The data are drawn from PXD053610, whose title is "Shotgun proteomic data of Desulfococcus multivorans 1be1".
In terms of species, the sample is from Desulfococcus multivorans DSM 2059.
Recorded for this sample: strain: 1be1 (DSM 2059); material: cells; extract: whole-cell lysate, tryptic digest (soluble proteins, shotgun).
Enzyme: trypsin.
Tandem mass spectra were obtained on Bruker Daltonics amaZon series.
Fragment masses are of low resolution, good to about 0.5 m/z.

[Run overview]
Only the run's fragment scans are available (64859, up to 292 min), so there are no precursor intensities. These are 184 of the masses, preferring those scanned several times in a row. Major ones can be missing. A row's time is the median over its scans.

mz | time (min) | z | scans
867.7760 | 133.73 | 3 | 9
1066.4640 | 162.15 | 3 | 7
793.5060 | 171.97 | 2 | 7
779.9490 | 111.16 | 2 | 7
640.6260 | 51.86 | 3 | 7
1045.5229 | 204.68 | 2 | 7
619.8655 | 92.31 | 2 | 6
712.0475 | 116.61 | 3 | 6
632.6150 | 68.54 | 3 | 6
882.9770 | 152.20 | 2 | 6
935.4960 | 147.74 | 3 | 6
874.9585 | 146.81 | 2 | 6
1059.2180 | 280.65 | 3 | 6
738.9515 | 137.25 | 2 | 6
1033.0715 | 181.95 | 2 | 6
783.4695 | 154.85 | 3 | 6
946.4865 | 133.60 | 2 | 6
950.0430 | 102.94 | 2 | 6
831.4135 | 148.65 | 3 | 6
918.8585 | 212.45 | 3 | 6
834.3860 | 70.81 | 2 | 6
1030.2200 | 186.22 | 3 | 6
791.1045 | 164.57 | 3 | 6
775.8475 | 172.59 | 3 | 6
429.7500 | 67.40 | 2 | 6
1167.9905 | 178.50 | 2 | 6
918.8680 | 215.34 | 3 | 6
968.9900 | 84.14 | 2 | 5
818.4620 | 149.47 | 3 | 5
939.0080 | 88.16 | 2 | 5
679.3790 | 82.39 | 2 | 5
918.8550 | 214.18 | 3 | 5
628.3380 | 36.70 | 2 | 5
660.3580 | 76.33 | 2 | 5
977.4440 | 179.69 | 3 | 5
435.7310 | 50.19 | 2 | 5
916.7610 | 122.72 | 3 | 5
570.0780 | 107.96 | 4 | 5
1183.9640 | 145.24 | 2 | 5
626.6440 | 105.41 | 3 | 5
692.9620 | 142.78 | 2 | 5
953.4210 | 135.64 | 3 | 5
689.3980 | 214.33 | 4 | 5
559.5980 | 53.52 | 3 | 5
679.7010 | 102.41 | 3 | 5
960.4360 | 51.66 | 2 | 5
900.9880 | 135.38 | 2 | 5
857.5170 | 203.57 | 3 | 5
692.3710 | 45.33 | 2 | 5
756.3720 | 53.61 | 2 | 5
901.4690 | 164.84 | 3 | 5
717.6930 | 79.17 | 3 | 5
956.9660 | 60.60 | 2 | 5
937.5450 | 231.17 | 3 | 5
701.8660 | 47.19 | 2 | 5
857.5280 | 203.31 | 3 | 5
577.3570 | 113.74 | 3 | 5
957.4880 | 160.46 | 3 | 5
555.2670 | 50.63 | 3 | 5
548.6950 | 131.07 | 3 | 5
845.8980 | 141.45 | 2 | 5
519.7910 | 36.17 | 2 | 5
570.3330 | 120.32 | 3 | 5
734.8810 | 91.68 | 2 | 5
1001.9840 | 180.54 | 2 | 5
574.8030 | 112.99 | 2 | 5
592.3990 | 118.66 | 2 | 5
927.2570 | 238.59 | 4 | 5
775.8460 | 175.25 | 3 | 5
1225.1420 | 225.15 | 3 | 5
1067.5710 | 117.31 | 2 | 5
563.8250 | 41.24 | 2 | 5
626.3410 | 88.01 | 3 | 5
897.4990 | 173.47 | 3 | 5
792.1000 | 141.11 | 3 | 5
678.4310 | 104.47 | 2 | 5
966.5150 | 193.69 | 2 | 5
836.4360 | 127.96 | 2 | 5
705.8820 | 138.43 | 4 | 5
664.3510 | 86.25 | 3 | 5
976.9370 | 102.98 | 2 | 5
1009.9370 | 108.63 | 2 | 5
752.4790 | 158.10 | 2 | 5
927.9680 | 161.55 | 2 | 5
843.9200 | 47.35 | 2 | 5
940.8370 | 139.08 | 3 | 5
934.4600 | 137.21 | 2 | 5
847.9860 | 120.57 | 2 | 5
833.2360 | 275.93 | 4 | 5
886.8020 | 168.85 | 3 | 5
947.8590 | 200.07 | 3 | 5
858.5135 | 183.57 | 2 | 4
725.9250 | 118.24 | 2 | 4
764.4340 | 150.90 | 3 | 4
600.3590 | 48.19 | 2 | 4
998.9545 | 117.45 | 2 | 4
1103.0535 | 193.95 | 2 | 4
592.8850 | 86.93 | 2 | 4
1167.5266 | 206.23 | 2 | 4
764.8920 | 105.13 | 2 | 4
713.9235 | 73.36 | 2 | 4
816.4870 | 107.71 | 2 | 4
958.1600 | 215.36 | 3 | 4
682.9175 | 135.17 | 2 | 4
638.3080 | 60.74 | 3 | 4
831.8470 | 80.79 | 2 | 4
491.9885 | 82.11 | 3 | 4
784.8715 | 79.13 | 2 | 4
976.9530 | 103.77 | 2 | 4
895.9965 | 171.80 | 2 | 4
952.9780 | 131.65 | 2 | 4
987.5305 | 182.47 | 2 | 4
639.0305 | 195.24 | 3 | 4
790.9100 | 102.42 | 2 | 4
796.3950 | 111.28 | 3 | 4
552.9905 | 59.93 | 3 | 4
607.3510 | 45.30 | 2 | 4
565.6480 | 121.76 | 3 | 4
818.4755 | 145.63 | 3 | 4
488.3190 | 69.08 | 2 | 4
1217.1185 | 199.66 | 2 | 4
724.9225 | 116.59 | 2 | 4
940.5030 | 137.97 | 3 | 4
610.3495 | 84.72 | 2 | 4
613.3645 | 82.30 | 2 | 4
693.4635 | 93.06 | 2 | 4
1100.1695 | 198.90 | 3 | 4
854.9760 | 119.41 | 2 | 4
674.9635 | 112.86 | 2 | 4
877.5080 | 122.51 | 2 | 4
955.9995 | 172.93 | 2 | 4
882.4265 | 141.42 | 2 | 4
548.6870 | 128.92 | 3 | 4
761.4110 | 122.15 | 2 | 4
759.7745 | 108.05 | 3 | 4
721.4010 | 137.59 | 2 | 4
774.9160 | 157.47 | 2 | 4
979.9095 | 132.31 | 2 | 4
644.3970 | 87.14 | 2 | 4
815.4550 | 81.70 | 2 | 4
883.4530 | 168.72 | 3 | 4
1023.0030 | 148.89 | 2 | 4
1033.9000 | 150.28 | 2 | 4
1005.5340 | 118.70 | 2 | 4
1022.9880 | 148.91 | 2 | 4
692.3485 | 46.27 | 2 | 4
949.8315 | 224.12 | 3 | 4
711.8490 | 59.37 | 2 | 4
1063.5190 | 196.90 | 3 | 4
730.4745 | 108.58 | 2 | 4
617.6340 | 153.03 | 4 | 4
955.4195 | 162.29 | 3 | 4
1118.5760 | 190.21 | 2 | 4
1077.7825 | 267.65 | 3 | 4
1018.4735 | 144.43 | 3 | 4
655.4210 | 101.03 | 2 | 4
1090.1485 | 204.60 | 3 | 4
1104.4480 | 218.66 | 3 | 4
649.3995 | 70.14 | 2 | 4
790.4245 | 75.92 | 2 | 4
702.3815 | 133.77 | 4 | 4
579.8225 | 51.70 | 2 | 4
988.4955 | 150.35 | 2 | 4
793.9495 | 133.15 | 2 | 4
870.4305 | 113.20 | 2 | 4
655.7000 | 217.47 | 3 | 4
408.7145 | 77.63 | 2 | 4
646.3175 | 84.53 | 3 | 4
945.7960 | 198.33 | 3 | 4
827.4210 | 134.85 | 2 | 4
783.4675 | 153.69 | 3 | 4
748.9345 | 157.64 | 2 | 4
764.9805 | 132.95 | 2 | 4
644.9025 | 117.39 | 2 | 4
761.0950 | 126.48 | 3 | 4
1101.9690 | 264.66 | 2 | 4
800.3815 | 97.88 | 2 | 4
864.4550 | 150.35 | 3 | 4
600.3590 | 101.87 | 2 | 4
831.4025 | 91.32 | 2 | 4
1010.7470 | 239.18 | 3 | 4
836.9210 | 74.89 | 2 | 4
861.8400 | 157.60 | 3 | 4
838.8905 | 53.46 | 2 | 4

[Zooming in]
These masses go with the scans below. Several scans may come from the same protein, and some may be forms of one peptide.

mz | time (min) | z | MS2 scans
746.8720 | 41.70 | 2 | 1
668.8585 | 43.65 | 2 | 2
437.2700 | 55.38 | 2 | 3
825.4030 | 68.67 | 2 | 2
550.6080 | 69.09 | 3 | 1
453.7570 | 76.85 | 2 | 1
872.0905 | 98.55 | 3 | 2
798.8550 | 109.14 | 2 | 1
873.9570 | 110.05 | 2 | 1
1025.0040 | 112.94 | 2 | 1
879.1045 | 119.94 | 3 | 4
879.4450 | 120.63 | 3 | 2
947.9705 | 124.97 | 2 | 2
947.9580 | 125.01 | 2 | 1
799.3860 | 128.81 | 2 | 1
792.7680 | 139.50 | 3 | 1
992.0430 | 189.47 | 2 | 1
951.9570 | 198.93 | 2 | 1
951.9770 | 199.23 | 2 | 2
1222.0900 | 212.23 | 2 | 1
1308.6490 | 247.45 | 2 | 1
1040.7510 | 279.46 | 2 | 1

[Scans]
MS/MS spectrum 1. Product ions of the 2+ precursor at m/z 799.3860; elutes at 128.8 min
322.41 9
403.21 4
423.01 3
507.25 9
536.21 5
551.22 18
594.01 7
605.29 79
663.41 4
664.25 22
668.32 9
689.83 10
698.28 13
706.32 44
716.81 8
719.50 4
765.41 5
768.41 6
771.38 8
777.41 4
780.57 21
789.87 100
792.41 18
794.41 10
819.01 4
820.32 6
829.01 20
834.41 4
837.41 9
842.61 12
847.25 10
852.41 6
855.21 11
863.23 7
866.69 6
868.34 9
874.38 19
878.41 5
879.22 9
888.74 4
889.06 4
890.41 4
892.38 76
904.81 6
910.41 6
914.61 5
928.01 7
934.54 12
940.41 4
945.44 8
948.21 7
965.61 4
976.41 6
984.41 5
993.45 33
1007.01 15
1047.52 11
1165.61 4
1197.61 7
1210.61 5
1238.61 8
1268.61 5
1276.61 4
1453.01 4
What each peak is:
605.29 y5
706.32 y6 +T
934.54 y8 +DI
1047.52 y9 +I
1210.61 y10 +Y
698.28 y12^2 +QG
551.22 b5
664.25 b6 +I
892.38 b8 +DI
993.45 b9 +T
1276.61 b12 +PAD
874.38 b8-H2O
976.41 b9-NH3
Best match: AMQGYIDITPADFR
Probability correct: 0.99
Source protein: CBS domain containing membrane protein (dsmv_1930, S7TX64)

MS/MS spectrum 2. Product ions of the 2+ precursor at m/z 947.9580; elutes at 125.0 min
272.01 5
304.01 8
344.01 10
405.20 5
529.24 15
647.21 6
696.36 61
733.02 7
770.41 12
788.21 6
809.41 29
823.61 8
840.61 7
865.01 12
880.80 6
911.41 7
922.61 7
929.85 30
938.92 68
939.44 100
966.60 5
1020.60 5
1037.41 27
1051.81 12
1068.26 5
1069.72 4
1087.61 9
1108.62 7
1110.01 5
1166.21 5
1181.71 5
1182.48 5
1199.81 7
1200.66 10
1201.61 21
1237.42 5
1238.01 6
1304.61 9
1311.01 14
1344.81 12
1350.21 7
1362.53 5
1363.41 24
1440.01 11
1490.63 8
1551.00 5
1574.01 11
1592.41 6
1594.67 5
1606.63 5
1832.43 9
What each peak is:
304.01 y2 +ER
405.20 y3 +T
696.36 y5 +YQ
809.41 y6 +L
922.61 y7 +L
1037.41 y8 +D
1108.62 y9 +A
344.01 b4
1362.53 b14
1490.63 b15 +Q
770.41 b9-NH3
1068.26 b12-H2O
1181.71 b13-H2O
1182.48 b13-NH3
1344.81 b14-H2O
938.92 parent-H2O^2
Best match: NAASIAGTTADLLYQTER
Probability correct: 0.99
Source protein: Di-glucose binding within endoplasmic reticulum (dsmv_0747, S7TFN7)

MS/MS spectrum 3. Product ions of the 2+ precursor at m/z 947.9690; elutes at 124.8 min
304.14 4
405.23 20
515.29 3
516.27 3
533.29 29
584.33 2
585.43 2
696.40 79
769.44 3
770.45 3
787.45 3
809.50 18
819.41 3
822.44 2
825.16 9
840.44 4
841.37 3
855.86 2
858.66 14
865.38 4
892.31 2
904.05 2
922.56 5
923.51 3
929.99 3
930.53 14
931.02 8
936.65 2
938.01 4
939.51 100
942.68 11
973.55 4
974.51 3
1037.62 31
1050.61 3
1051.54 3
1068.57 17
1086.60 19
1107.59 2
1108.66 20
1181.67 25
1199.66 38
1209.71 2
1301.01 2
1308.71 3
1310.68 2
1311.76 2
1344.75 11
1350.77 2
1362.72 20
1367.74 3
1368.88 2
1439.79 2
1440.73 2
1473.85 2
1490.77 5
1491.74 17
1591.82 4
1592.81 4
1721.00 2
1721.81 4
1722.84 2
Same precursor as scan 2 and at about the same time. Recurring here: that scan's b15, y2, y3, y5, y6, y7, y8 and y9.
What each peak is:
304.14 y2 +ER
405.23 y3 +T
533.29 y4 +Q
696.40 y5 +Y
809.50 y6 +L
922.56 y7 +L
1037.62 y8 +D
1108.66 y9 +A
1209.71 y10 +T
1310.68 y11 +T
1367.74 y12 +G
585.43 b7
787.45 b9 +TT
858.66 b10 +A
973.55 b11 +D
1086.60 b12 +L
1199.66 b13 +L
1362.72 b14 +Y
1490.77 b15 +Q
1591.82 b16 +T
1721.00 b17 +E
515.29 y4-H2O
516.27 y4-NH3
1350.77 y12-NH3
769.44 b9-H2O
840.44 b10-H2O
1068.57 b12-H2O
1181.67 b13-H2O
1344.75 b14-H2O
1473.85 b15-NH3
923.51 y7 iso1
1368.88 y12 iso1
1592.81 b16 iso1
Best match: NAASIAGTTADLLYQTER
Probability correct: 0.98
Source protein: Di-glucose binding within endoplasmic reticulum (dsmv_0747, S7TFN7)

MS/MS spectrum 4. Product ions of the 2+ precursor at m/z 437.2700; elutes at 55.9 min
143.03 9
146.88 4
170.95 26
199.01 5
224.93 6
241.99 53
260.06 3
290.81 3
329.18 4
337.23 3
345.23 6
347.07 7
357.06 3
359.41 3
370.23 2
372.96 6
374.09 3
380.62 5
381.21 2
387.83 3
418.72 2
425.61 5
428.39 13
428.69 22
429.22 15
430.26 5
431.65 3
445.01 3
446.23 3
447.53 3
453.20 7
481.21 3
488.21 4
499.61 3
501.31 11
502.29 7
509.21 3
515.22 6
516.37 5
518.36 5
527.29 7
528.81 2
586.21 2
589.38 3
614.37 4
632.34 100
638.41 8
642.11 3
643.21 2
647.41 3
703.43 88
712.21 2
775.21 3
What each peak is:
260.06 y2 +IK
501.31 y5 +AAV
632.34 y6 +M
703.43 y7 +A
170.95 b2 +VA
241.99 b3 +A
515.22 b6 +MAA
143.03 a2
428.39 parent-H2O^2
429.22 parent-NH3^2
Best match: VAAMAAVIK
Probability correct: 0.99
Source protein: Uncharacterized protein (dsmv_3318, S7UKE4)

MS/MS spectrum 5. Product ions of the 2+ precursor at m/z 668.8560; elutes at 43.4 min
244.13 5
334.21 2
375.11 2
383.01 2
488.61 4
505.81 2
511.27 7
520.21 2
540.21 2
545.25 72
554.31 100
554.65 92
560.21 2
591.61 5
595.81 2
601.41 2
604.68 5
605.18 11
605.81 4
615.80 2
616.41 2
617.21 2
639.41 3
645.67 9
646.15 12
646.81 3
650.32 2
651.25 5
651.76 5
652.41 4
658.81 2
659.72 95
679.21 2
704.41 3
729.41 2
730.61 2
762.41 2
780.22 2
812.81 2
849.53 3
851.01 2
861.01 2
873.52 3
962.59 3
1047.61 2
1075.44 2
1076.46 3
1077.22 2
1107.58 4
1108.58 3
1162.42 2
What each peak is:
488.61 y4
873.52 y8
505.81 y9^2 +H
1107.58 y10 +P
554.31 y10^2
849.53 b8
962.59 b9 +I
244.13 y2-H2O
659.72 parent-H2O^2
1108.58 y10 iso1
Best match: NDPHGSQIILSR
Probability correct: 0.98
Source protein: Transcription termination/antitermination protein NusA (nusA, S7TPT7)

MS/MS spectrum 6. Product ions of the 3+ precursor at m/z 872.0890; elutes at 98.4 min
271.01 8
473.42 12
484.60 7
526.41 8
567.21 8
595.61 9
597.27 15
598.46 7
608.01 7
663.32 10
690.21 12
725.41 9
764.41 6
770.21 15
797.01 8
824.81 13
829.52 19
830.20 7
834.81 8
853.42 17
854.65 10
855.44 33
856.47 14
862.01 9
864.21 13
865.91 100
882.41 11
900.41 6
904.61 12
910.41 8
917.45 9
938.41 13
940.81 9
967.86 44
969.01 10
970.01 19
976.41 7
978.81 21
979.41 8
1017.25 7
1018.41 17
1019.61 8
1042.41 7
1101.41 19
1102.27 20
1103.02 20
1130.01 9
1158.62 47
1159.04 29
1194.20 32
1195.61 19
What each peak is:
567.21 y10^2
824.81 y14^2
853.42 y15^2 +G
917.45 y17^2 +AG
967.86 y18^2 +T
1101.41 y21^2 +PAV
1130.01 y22^2 +G
1158.62 y23^2 +G
1194.20 y24^2 +A
770.21 b17^2
663.32 b8-NH3
764.41 b9-NH3
1103.02 b22-H2O^2
271.01 a3
938.41 a12
865.91 parent-H2O^3
Best match: INAGGPAVTAGGVDWDGDRYYSGSTK
Probability correct: 0.90
Source protein: Di-glucose binding within endoplasmic reticulum (dsmv_0747, S7TFN7)

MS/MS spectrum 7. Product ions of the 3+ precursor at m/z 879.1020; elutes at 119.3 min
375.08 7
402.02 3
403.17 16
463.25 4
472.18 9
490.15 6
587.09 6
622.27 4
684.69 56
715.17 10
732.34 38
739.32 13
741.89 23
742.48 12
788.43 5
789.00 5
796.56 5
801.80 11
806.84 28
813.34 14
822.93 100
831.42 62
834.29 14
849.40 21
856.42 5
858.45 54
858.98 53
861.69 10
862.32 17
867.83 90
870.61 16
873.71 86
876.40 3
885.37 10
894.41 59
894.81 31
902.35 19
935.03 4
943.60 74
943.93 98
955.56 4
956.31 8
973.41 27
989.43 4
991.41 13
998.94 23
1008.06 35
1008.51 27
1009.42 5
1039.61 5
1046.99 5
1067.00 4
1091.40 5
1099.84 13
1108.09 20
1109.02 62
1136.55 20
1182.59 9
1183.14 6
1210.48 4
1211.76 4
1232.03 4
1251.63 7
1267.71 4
What each peak is:
870.61 y8
684.69 y14^2
822.93 y16^2 +YI
858.45 y17^2 +A
894.41 y18^2 +A
943.93 y19^2 +V
1108.09 y22^2 +SNQ
739.32 y22^3
622.27 b6
849.40 b8 +QV
991.41 b10 +AA
1267.71 b12 +YI
403.17 b4-H2O
490.15 b5-H2O
831.42 b8-H2O
902.35 b9-H2O
973.41 b10-H2O
1136.55 b11-H2O
732.34 b14^2 or b7-H2O
Best match: ESGFSNQVAAYIPVSGGTASSDVVHR
Probability correct: 0.90
Source protein: Di-glucose binding within endoplasmic reticulum (dsmv_0747, S7TFN7)

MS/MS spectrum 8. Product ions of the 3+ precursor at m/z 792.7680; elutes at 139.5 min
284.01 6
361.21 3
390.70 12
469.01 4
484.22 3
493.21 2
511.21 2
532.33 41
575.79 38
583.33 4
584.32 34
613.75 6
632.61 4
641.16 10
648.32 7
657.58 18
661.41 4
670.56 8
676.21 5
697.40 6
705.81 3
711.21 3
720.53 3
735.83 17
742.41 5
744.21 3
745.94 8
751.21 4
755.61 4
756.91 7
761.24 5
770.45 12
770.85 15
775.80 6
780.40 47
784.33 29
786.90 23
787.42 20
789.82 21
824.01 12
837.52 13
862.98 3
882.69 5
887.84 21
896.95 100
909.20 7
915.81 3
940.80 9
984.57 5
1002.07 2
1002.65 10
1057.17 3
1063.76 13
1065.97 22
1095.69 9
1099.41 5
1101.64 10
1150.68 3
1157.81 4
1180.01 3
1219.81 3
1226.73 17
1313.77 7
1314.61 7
What each peak is:
584.32 y5
780.40 y7 +PV
390.70 y7^2
837.52 y8 +G
1063.76 y10 +PE
532.33 y10^2
1150.68 y11 +S
575.79 y11^2
641.16 y12^2 +M
1095.69 b10
1226.73 b11 +M
1313.77 b12 +S
657.58 b12^2
770.85 b14^2 +PE
896.95 b17^2 +GPV
1002.07 b19^2 +PL
1065.97 b20^2 +Q
1101.64 b21^2 +A
789.82 b15-H2O^2
786.90 parent-H2O^3
Best match: SPIFIGHTELMSPEGPVPLQAR
Probability correct: 0.99
Source protein: Cytoplasmic protein (dsmv_1995, S7TWT9)

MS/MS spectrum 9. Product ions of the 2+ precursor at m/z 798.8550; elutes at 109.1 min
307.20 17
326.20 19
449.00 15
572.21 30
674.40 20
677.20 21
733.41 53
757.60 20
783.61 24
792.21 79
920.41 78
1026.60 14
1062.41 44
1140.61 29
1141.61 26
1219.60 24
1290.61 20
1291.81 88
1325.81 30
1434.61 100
What each peak is:
307.20 y2 +C[Carbamidomethyl]K
449.00 y4 +AA
677.20 y6 +LD
792.21 y7 +D
1026.60 y9 +AY
1140.61 y10 +N
733.41 y13^2 +PDL
920.41 b8
1219.60 b11 +LDA
1290.61 b12 +A
326.20 b3-H2O
1141.61 y10 iso1
Best match: MPDLNAYDLDAAC[Carbamidomethyl]K
Probability correct: 0.99
Source protein: Large ribosomal subunit protein uL11 (rplK, S7UF92)

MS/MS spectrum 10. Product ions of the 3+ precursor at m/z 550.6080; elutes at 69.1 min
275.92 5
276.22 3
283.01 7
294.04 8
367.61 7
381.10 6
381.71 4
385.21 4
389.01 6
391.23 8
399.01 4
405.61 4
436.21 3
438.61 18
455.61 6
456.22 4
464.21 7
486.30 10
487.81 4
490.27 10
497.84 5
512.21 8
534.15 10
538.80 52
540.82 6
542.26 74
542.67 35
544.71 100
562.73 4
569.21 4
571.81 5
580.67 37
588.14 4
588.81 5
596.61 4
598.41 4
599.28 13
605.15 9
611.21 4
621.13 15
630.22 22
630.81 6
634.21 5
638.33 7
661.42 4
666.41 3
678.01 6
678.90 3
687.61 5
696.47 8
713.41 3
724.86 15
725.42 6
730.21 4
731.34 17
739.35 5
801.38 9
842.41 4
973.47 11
What each peak is:
276.22 y2 +TR
391.23 y3 +D
731.34 y13^2
630.22 b12^2
599.28 a6
490.27 y4 or b5
580.67 y10^2 or b11^2
544.71 parent-H2O^3
Best match: STTEAHGIDFTVDTR
Probability correct: 0.95
Source protein: Cytoplasmic protein (dsmv_1995, S7TWT9)

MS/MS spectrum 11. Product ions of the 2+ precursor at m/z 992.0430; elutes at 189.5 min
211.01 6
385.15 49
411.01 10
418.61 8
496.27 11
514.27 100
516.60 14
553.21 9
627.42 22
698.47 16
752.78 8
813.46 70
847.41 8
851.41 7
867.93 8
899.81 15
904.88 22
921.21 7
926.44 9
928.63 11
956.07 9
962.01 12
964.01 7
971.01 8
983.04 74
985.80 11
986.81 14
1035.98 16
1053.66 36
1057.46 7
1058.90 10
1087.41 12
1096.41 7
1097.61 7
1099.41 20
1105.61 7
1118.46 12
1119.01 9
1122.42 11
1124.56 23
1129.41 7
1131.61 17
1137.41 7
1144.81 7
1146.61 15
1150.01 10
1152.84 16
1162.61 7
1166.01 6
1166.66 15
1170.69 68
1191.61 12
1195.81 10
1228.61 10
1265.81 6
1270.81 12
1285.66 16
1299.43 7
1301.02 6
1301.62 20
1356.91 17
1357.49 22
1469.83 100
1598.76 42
What each peak is:
385.15 y3 +PLR
514.27 y4 +E
627.42 y5 +I
698.47 y6 +A
813.46 y7 +D
847.41 y17^2
1057.46 b12
1170.69 b13 +I
1285.66 b14 +D
1469.83 b16 +AI
1598.76 b17 +E
496.27 y4-H2O
1265.81 y12-NH3
926.44 y8 or y19^2
983.04 parent-H2O^2
Best match: MSAAAVIGDLAGIDAIEPLR
Probability correct: 0.90
Source protein: Zinc ribbon domain-containing protein (dsmv_1705, S7VBW6)

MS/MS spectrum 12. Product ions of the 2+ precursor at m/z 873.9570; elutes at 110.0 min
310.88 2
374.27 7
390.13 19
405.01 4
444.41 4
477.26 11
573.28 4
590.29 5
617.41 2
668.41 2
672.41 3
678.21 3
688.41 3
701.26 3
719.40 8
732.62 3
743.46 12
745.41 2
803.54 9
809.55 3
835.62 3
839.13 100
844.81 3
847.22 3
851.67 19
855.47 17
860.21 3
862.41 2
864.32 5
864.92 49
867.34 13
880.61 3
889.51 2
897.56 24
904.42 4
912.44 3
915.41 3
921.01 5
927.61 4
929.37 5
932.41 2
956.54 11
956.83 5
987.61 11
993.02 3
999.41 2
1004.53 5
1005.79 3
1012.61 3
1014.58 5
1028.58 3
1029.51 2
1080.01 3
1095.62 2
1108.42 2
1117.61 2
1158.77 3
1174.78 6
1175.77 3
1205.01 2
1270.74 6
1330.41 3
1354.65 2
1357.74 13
What each peak is:
390.13 y4
477.26 y5 +S
590.29 y6 +L
719.40 y7 +E
889.51 y9 +AV
1004.53 y10 +D
1117.61 y11 +I
1174.78 y12 +G
374.27 b3 +MLE
743.46 b7
929.37 b9 +DA
1028.58 b10 +V
1270.74 b12 +EL
1357.74 b13 +S
987.61 y10-NH3
912.44 b9-NH3
864.92 parent-H2O^2
1029.51 b10 iso1
1175.77 y12 iso1
Best match: MLEQAGIDAVELSGGTR
Probability correct: 0.99
Source protein: NADH:flavin oxidoreductase/NADH oxidase (dsmv_3821, S7VBZ5)

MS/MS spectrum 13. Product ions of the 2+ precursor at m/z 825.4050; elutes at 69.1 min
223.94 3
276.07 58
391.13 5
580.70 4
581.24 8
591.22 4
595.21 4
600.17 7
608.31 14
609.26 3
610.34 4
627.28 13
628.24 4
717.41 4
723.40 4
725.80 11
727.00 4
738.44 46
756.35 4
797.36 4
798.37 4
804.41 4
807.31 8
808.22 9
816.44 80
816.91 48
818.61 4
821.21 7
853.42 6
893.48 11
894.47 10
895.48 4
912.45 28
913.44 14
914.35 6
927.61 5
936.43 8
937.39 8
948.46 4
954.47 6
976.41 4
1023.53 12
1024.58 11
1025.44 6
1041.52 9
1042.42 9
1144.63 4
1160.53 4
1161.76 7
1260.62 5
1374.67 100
What each peak is:
276.07 y2 +TR
591.22 y5 +TVD
738.44 y6 +F
853.42 y7 +D
1023.53 y9 +GI
627.28 b6
797.36 b8 +GI
912.45 b9 +D
1374.67 b13
948.46 y8-H2O
1041.52 b10-H2O
816.44 parent-H2O^2
628.24 b6 iso1
913.44 b9 iso1
Best match: STTEAHGIDFTVDTR
Probability correct: 0.99
Source protein: Cytoplasmic protein (dsmv_1995, S7TWT9)

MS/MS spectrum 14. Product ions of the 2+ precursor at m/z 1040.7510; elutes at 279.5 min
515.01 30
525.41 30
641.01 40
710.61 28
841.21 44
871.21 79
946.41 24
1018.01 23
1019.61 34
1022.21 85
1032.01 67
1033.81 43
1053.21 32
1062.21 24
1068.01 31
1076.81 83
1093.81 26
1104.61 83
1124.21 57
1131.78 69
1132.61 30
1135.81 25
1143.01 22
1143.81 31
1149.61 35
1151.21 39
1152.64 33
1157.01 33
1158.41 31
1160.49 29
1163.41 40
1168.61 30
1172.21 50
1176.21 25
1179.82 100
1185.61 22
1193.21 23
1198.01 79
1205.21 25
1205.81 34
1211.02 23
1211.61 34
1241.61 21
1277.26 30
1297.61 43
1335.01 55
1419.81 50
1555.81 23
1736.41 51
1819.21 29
What each peak is: no assignments
Best match: none found

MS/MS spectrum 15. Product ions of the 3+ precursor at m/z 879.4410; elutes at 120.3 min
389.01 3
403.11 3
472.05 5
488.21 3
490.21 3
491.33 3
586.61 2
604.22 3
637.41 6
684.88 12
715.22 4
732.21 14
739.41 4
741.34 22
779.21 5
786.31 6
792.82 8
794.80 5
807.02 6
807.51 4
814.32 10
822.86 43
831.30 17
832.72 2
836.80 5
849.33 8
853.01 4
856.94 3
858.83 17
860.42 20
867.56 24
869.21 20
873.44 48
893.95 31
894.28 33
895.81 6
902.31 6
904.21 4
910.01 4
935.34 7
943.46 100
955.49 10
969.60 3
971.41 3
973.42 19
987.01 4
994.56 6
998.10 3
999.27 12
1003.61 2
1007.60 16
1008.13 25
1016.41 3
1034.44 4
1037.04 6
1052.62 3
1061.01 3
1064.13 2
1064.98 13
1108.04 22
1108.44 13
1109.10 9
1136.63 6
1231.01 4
What each peak is:
971.41 y9
684.88 y14^2
741.34 y15^2 +I
822.86 y16^2 +Y
858.83 y17^2 +A
894.28 y18^2 +A
943.46 y19^2 +V
1007.60 y20^2 +Q
1064.98 y21^2 +N
1108.04 y22^2 +S
849.33 b8
403.11 b4-H2O
490.21 b5-H2O
604.22 b6-H2O
831.30 b8-H2O
973.42 b10-H2O
732.21 b7-H2O or b14^2
873.44 parent-H2O^3
Best match: ESGFSNQVAAYIPVSGGTASSDVVHR selected as M+1
Probability correct: 0.90
Source protein: Di-glucose binding within endoplasmic reticulum (dsmv_0747, S7TFN7)

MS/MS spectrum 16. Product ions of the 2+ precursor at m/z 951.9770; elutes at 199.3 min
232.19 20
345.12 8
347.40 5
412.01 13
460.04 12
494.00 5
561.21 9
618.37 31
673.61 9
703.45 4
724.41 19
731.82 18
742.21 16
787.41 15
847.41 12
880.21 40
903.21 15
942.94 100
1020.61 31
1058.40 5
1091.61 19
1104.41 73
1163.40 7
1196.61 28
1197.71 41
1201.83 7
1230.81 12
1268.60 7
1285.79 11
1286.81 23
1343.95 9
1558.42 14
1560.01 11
What each peak is:
232.19 y2 +GR
345.12 y3 +I
460.04 y4 +D
561.21 y5 +T
618.37 y6 +G
742.21 b7
1285.79 b11
1558.42 b14 +GTD
724.41 b7-H2O
1268.60 b11-NH3
942.94 parent-H2O^2
Best match: ADVIDDIWEDLGTDIGR
Probability correct: 0.90
Source protein: Nitrite and sulfite reductase 4Fe-4S region (dsmv_1535, S7TZN2)

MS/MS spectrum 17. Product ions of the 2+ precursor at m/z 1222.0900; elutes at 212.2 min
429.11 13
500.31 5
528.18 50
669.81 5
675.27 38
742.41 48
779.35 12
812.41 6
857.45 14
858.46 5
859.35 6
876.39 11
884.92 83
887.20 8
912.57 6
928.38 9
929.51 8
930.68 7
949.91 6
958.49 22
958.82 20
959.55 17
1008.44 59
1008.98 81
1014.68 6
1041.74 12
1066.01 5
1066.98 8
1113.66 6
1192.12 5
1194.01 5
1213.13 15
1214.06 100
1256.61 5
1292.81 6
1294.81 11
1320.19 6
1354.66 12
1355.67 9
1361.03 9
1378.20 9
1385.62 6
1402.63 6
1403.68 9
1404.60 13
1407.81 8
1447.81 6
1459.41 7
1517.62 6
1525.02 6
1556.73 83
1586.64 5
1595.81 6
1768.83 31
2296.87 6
What each peak is:
742.41 y6
857.45 y7 +D
928.38 y8 +A
1354.66 y12
1556.73 y14 +AM
779.35 y14^2
1768.83 y16 +PD
884.92 y16^2
958.82 y17^2 +F
1008.44 y18^2 +V
429.11 b4
528.18 b5 +V
675.27 b6 +F
1402.63 b13
1586.64 b15 +LA
2296.87 b21
1385.62 b13-NH3
500.31 a5
859.35 a8
876.39 y16-H2O^2 or y16-NH3^2
1213.13 parent-H2O^2
858.46 y7 iso1
1355.67 y12 iso1
Best match: [Gln->pyro-Glu]-QAMDVFPDAMNQALADMVEHVK
Probability correct: 0.99
Source protein: Cytoplasmic protein (dsmv_1995, S7TWT9)

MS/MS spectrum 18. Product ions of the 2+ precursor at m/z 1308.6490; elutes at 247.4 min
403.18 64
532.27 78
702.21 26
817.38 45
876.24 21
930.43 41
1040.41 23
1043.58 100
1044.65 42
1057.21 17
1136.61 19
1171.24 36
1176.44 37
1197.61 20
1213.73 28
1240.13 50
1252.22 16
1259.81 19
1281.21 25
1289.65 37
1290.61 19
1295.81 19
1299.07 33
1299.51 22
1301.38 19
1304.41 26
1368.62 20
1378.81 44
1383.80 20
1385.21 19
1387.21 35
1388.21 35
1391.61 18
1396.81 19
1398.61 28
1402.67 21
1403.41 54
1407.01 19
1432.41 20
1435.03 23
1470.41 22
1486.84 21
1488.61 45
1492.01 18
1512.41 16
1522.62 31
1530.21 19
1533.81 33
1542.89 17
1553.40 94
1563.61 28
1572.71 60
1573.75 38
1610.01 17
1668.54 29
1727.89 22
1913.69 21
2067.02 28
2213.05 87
What each peak is:
403.18 y3 +PMR
532.27 y4 +E
702.21 y6 +AV
817.38 y7 +D
930.43 y8 +L
1043.58 y9 +L
1213.73 y11 +GI
1136.61 y22^2
1176.44 b12
1289.65 b13 +I
1402.67 b14 +L
1572.71 b16 +GI
2213.05 b22
2067.02 b21-NH3
1299.07 parent-H2O^2
1044.65 y9 iso1
1290.61 b13 iso1
1573.75 b16 iso1
Best match: IDDC[Carbamidomethyl]AAAGDGETILGILLDAVEPMR selected as M+1
Probability correct: 0.90
Source protein: Zinc ribbon domain-containing protein (dsmv_1705, S7VBW6)

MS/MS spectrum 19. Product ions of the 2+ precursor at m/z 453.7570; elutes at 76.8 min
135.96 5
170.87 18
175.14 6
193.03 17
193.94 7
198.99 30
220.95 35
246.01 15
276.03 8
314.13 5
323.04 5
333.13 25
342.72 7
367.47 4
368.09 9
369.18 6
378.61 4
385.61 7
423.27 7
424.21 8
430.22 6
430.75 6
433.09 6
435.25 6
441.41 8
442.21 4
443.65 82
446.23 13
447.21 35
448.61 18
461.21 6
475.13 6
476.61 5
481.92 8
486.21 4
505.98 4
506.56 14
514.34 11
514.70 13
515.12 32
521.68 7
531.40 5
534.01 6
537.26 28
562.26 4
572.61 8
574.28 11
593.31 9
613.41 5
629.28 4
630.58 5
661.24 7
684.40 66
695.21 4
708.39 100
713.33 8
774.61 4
What each peak is:
175.14 y1 +R
246.01 y2 +A
333.13 y3 +S
446.23 y4 +L
593.31 y5 +F
708.39 y6 +D
198.99 b2 +VV
314.13 b3 +D
461.21 b4 +F
574.28 b5 +L
661.24 b6 +S
Best match: VVDFLSAR
Probability correct: 0.99
Source protein: Dinitrogenase iron-molybdenum cofactor biosynthesis protein (dsmv_0488, S7UTY4)

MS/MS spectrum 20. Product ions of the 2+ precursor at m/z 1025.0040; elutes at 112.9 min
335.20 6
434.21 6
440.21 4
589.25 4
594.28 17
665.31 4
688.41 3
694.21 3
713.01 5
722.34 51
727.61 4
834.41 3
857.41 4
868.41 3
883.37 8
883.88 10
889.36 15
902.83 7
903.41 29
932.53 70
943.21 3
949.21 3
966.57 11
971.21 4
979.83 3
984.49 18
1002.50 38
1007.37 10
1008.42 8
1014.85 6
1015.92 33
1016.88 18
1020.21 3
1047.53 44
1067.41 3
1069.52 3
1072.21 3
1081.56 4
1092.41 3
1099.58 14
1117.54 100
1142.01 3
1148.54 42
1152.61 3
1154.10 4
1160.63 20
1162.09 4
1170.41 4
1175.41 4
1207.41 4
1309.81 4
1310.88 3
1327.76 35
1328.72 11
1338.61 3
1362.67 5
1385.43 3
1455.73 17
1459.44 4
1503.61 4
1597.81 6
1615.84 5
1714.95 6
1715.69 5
What each peak is:
335.20 y3 +GMK
434.21 y4 +V
594.28 y5 +C[Carbamidomethyl]
665.31 y6 +A
722.34 y7 +G
932.53 y9 +PI
1047.53 y10 +D
1160.63 y11 +I
1362.67 y13 +SD
883.88 y17^2
889.36 b9
1002.50 b10 +I
1117.54 b11 +D
1327.76 b13 +PI
1455.73 b15 +GA
1615.84 b16 +C[Carbamidomethyl]
1714.95 b17 +V
440.21 b5-H2O
984.49 b10-H2O
1099.58 b11-H2O
1597.81 b16-H2O
1015.92 parent-H2O^2
1328.72 b13 iso1
Best match: IAVSSNDSDIDPIGAC[Carbamidomethyl]VGMK
Probability correct: 0.99
Source protein: Transcription termination/antitermination protein NusA (nusA, S7TPT7)

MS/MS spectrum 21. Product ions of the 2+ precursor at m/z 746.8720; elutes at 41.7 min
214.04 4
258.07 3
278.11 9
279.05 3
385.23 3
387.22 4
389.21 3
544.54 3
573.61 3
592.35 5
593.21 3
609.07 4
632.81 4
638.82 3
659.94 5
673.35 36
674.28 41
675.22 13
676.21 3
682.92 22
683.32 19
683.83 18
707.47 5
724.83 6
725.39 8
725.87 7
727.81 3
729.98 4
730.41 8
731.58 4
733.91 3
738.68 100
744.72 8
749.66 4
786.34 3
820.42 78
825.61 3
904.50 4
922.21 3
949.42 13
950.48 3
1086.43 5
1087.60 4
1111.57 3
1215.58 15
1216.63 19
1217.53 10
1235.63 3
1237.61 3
What each peak is: no assignments
Best match: no peptide assigned

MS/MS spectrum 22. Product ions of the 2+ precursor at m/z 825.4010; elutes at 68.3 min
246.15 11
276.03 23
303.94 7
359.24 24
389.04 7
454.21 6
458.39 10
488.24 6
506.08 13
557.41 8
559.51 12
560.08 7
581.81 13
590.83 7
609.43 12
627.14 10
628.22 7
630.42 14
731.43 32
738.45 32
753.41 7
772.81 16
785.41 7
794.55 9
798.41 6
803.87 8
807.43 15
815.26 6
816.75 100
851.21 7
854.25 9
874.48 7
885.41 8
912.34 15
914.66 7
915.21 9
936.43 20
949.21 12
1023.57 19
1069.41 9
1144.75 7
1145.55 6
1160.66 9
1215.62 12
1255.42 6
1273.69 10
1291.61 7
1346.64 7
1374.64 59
The same precursor as scan 13. Recurring here: scan 13's b6, b9, b13, y2, y6 and y9.
What each peak is:
276.03 y2 +TR
738.45 y6
1023.57 y9 +GID
731.43 y13^2
627.14 b6
912.34 b9 +GID
630.42 b12^2 +FTV
1374.64 b13 +D
772.81 y14-H2O^2
609.43 b6-H2O
1346.64 a13
1160.66 y10 or b11
816.75 parent-H2O^2
Best match: STTEAHGIDFTVDTR
Probability correct: 0.99
Source protein: Cytoplasmic protein (dsmv_1995, S7TWT9)

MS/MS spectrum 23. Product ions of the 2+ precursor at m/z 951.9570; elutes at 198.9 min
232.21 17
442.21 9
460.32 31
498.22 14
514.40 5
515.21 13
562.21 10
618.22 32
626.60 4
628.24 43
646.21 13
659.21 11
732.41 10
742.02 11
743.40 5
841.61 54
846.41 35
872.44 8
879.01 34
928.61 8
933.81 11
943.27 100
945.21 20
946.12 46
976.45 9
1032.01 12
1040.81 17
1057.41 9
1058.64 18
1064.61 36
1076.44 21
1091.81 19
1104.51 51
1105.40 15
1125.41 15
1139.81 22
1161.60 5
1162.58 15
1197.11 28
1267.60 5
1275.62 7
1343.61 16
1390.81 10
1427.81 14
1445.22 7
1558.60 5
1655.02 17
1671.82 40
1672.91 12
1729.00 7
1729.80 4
The same precursor as scan 16 and at about the same time. The peaks in common include scan 16's b14, y2, y4 and y6.
What each peak is:
232.21 y2 +GR
460.32 y4 +DI
618.22 y6 +GT
846.41 y8 +DL
1161.60 y10 +WE
514.40 b5
928.61 b8 +DIW
1057.41 b9 +E
1558.60 b14
1671.82 b15 +I
1729.00 b16 +G
442.21 y4-H2O
1267.60 b11-H2O
943.27 parent-H2O^2
1672.91 b15 iso1
1729.80 b16 iso1
Best match: ADVIDDIWEDLGTDIGR
Probability correct: 0.99
Source protein: Nitrite and sulfite reductase 4Fe-4S region (dsmv_1535, S7TZN2)

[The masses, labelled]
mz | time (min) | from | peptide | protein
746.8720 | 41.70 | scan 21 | unlabelled | -
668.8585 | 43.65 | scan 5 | NDPHGSQIILSR | nusA
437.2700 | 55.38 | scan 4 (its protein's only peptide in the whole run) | VAAMAAVIK | Uncharacterized protein (S7UKE4) (rests on one peptide)
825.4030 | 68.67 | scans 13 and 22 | STTEAHGIDFTVDTR | Cytoplasmic protein (S7TWT9)
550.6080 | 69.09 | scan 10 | STTEAHGIDFTVDTR | Cytoplasmic protein (S7TWT9)
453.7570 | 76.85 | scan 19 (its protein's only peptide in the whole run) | VVDFLSAR | Dinitrogenase iron-molybdenum cofactor biosynthesis protein (S7UTY4) (rests on one peptide)
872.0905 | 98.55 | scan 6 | INAGGPAVTAGGVDWDGDRYYSGSTK | Di-glucose binding within endoplasmic reticulum (S7TFN7)
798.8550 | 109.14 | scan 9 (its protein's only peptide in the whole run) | MPDLNAYDLDAAC[Carbamidomethyl]K | rplK (rests on one peptide)
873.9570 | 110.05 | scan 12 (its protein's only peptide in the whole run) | MLEQAGIDAVELSGGTR | NADH:flavin oxidoreductase/NADH oxidase (S7VBZ5) (rests on one peptide)
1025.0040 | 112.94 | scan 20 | IAVSSNDSDIDPIGAC[Carbamidomethyl]VGMK | nusA
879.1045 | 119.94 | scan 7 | ESGFSNQVAAYIPVSGGTASSDVVHR | Di-glucose binding within endoplasmic reticulum (S7TFN7)
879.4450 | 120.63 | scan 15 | ESGFSNQVAAYIPVSGGTASSDVVHR selected as M+1 | Di-glucose binding within endoplasmic reticulum (S7TFN7)
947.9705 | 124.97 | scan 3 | NAASIAGTTADLLYQTER | Di-glucose binding within endoplasmic reticulum (S7TFN7)
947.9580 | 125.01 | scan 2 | NAASIAGTTADLLYQTER | Di-glucose binding within endoplasmic reticulum (S7TFN7)
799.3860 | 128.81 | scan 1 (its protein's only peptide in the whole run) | AMQGYIDITPADFR | CBS domain containing membrane protein (S7TX64) (rests on one peptide)
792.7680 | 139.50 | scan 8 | SPIFIGHTELMSPEGPVPLQAR | Cytoplasmic protein (S7TWT9)
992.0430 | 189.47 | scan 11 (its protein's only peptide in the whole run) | MSAAAVIGDLAGIDAIEPLR | Zinc ribbon domain-containing protein (S7VBW6) (rests on one peptide)
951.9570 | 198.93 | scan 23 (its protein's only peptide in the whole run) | ADVIDDIWEDLGTDIGR | Nitrite and sulfite reductase 4Fe-4S region (S7TZN2) (rests on one peptide)
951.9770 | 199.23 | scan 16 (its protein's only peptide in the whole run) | ADVIDDIWEDLGTDIGR | Nitrite and sulfite reductase 4Fe-4S region (S7TZN2) (rests on one peptide)
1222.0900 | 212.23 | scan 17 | [Gln->pyro-Glu]-QAMDVFPDAMNQALADMVEHVK | Cytoplasmic protein (S7TWT9)
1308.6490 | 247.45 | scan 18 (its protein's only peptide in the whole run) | IDDC[Carbamidomethyl]AAAGDGETILGILLDAVEPMR selected as M+1 | Zinc ribbon domain-containing protein (S7VBW6) (rests on one peptide)
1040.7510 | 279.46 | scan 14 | unlabelled | -

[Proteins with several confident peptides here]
- Scans 2, 3, 6, 7 and 15: 3 peptides of Di-glucose binding within endoplasmic reticulum (dsmv_0747, S7TFN7). These scans cover residues 104-155 and 159-176 of its 276 residues.
- Scans 5 and 20: 2 peptides of Transcription termination/antitermination protein NusA (nusA, S7TPT7). These scans cover residues 188-199 and 236-255 of its 482 residues.
- Scans 8, 10, 13, 17 and 22: 3 peptides of Cytoplasmic protein (dsmv_1995, S7TWT9). These scans cover residues 2-16, 49-70 and 78-99 of its 123 residues.
- Scans 11 and 18: 2 peptides of Zinc ribbon domain-containing protein (dsmv_1705, S7VBW6). These scans cover residues 126-150 and 153-172 of its 224 residues.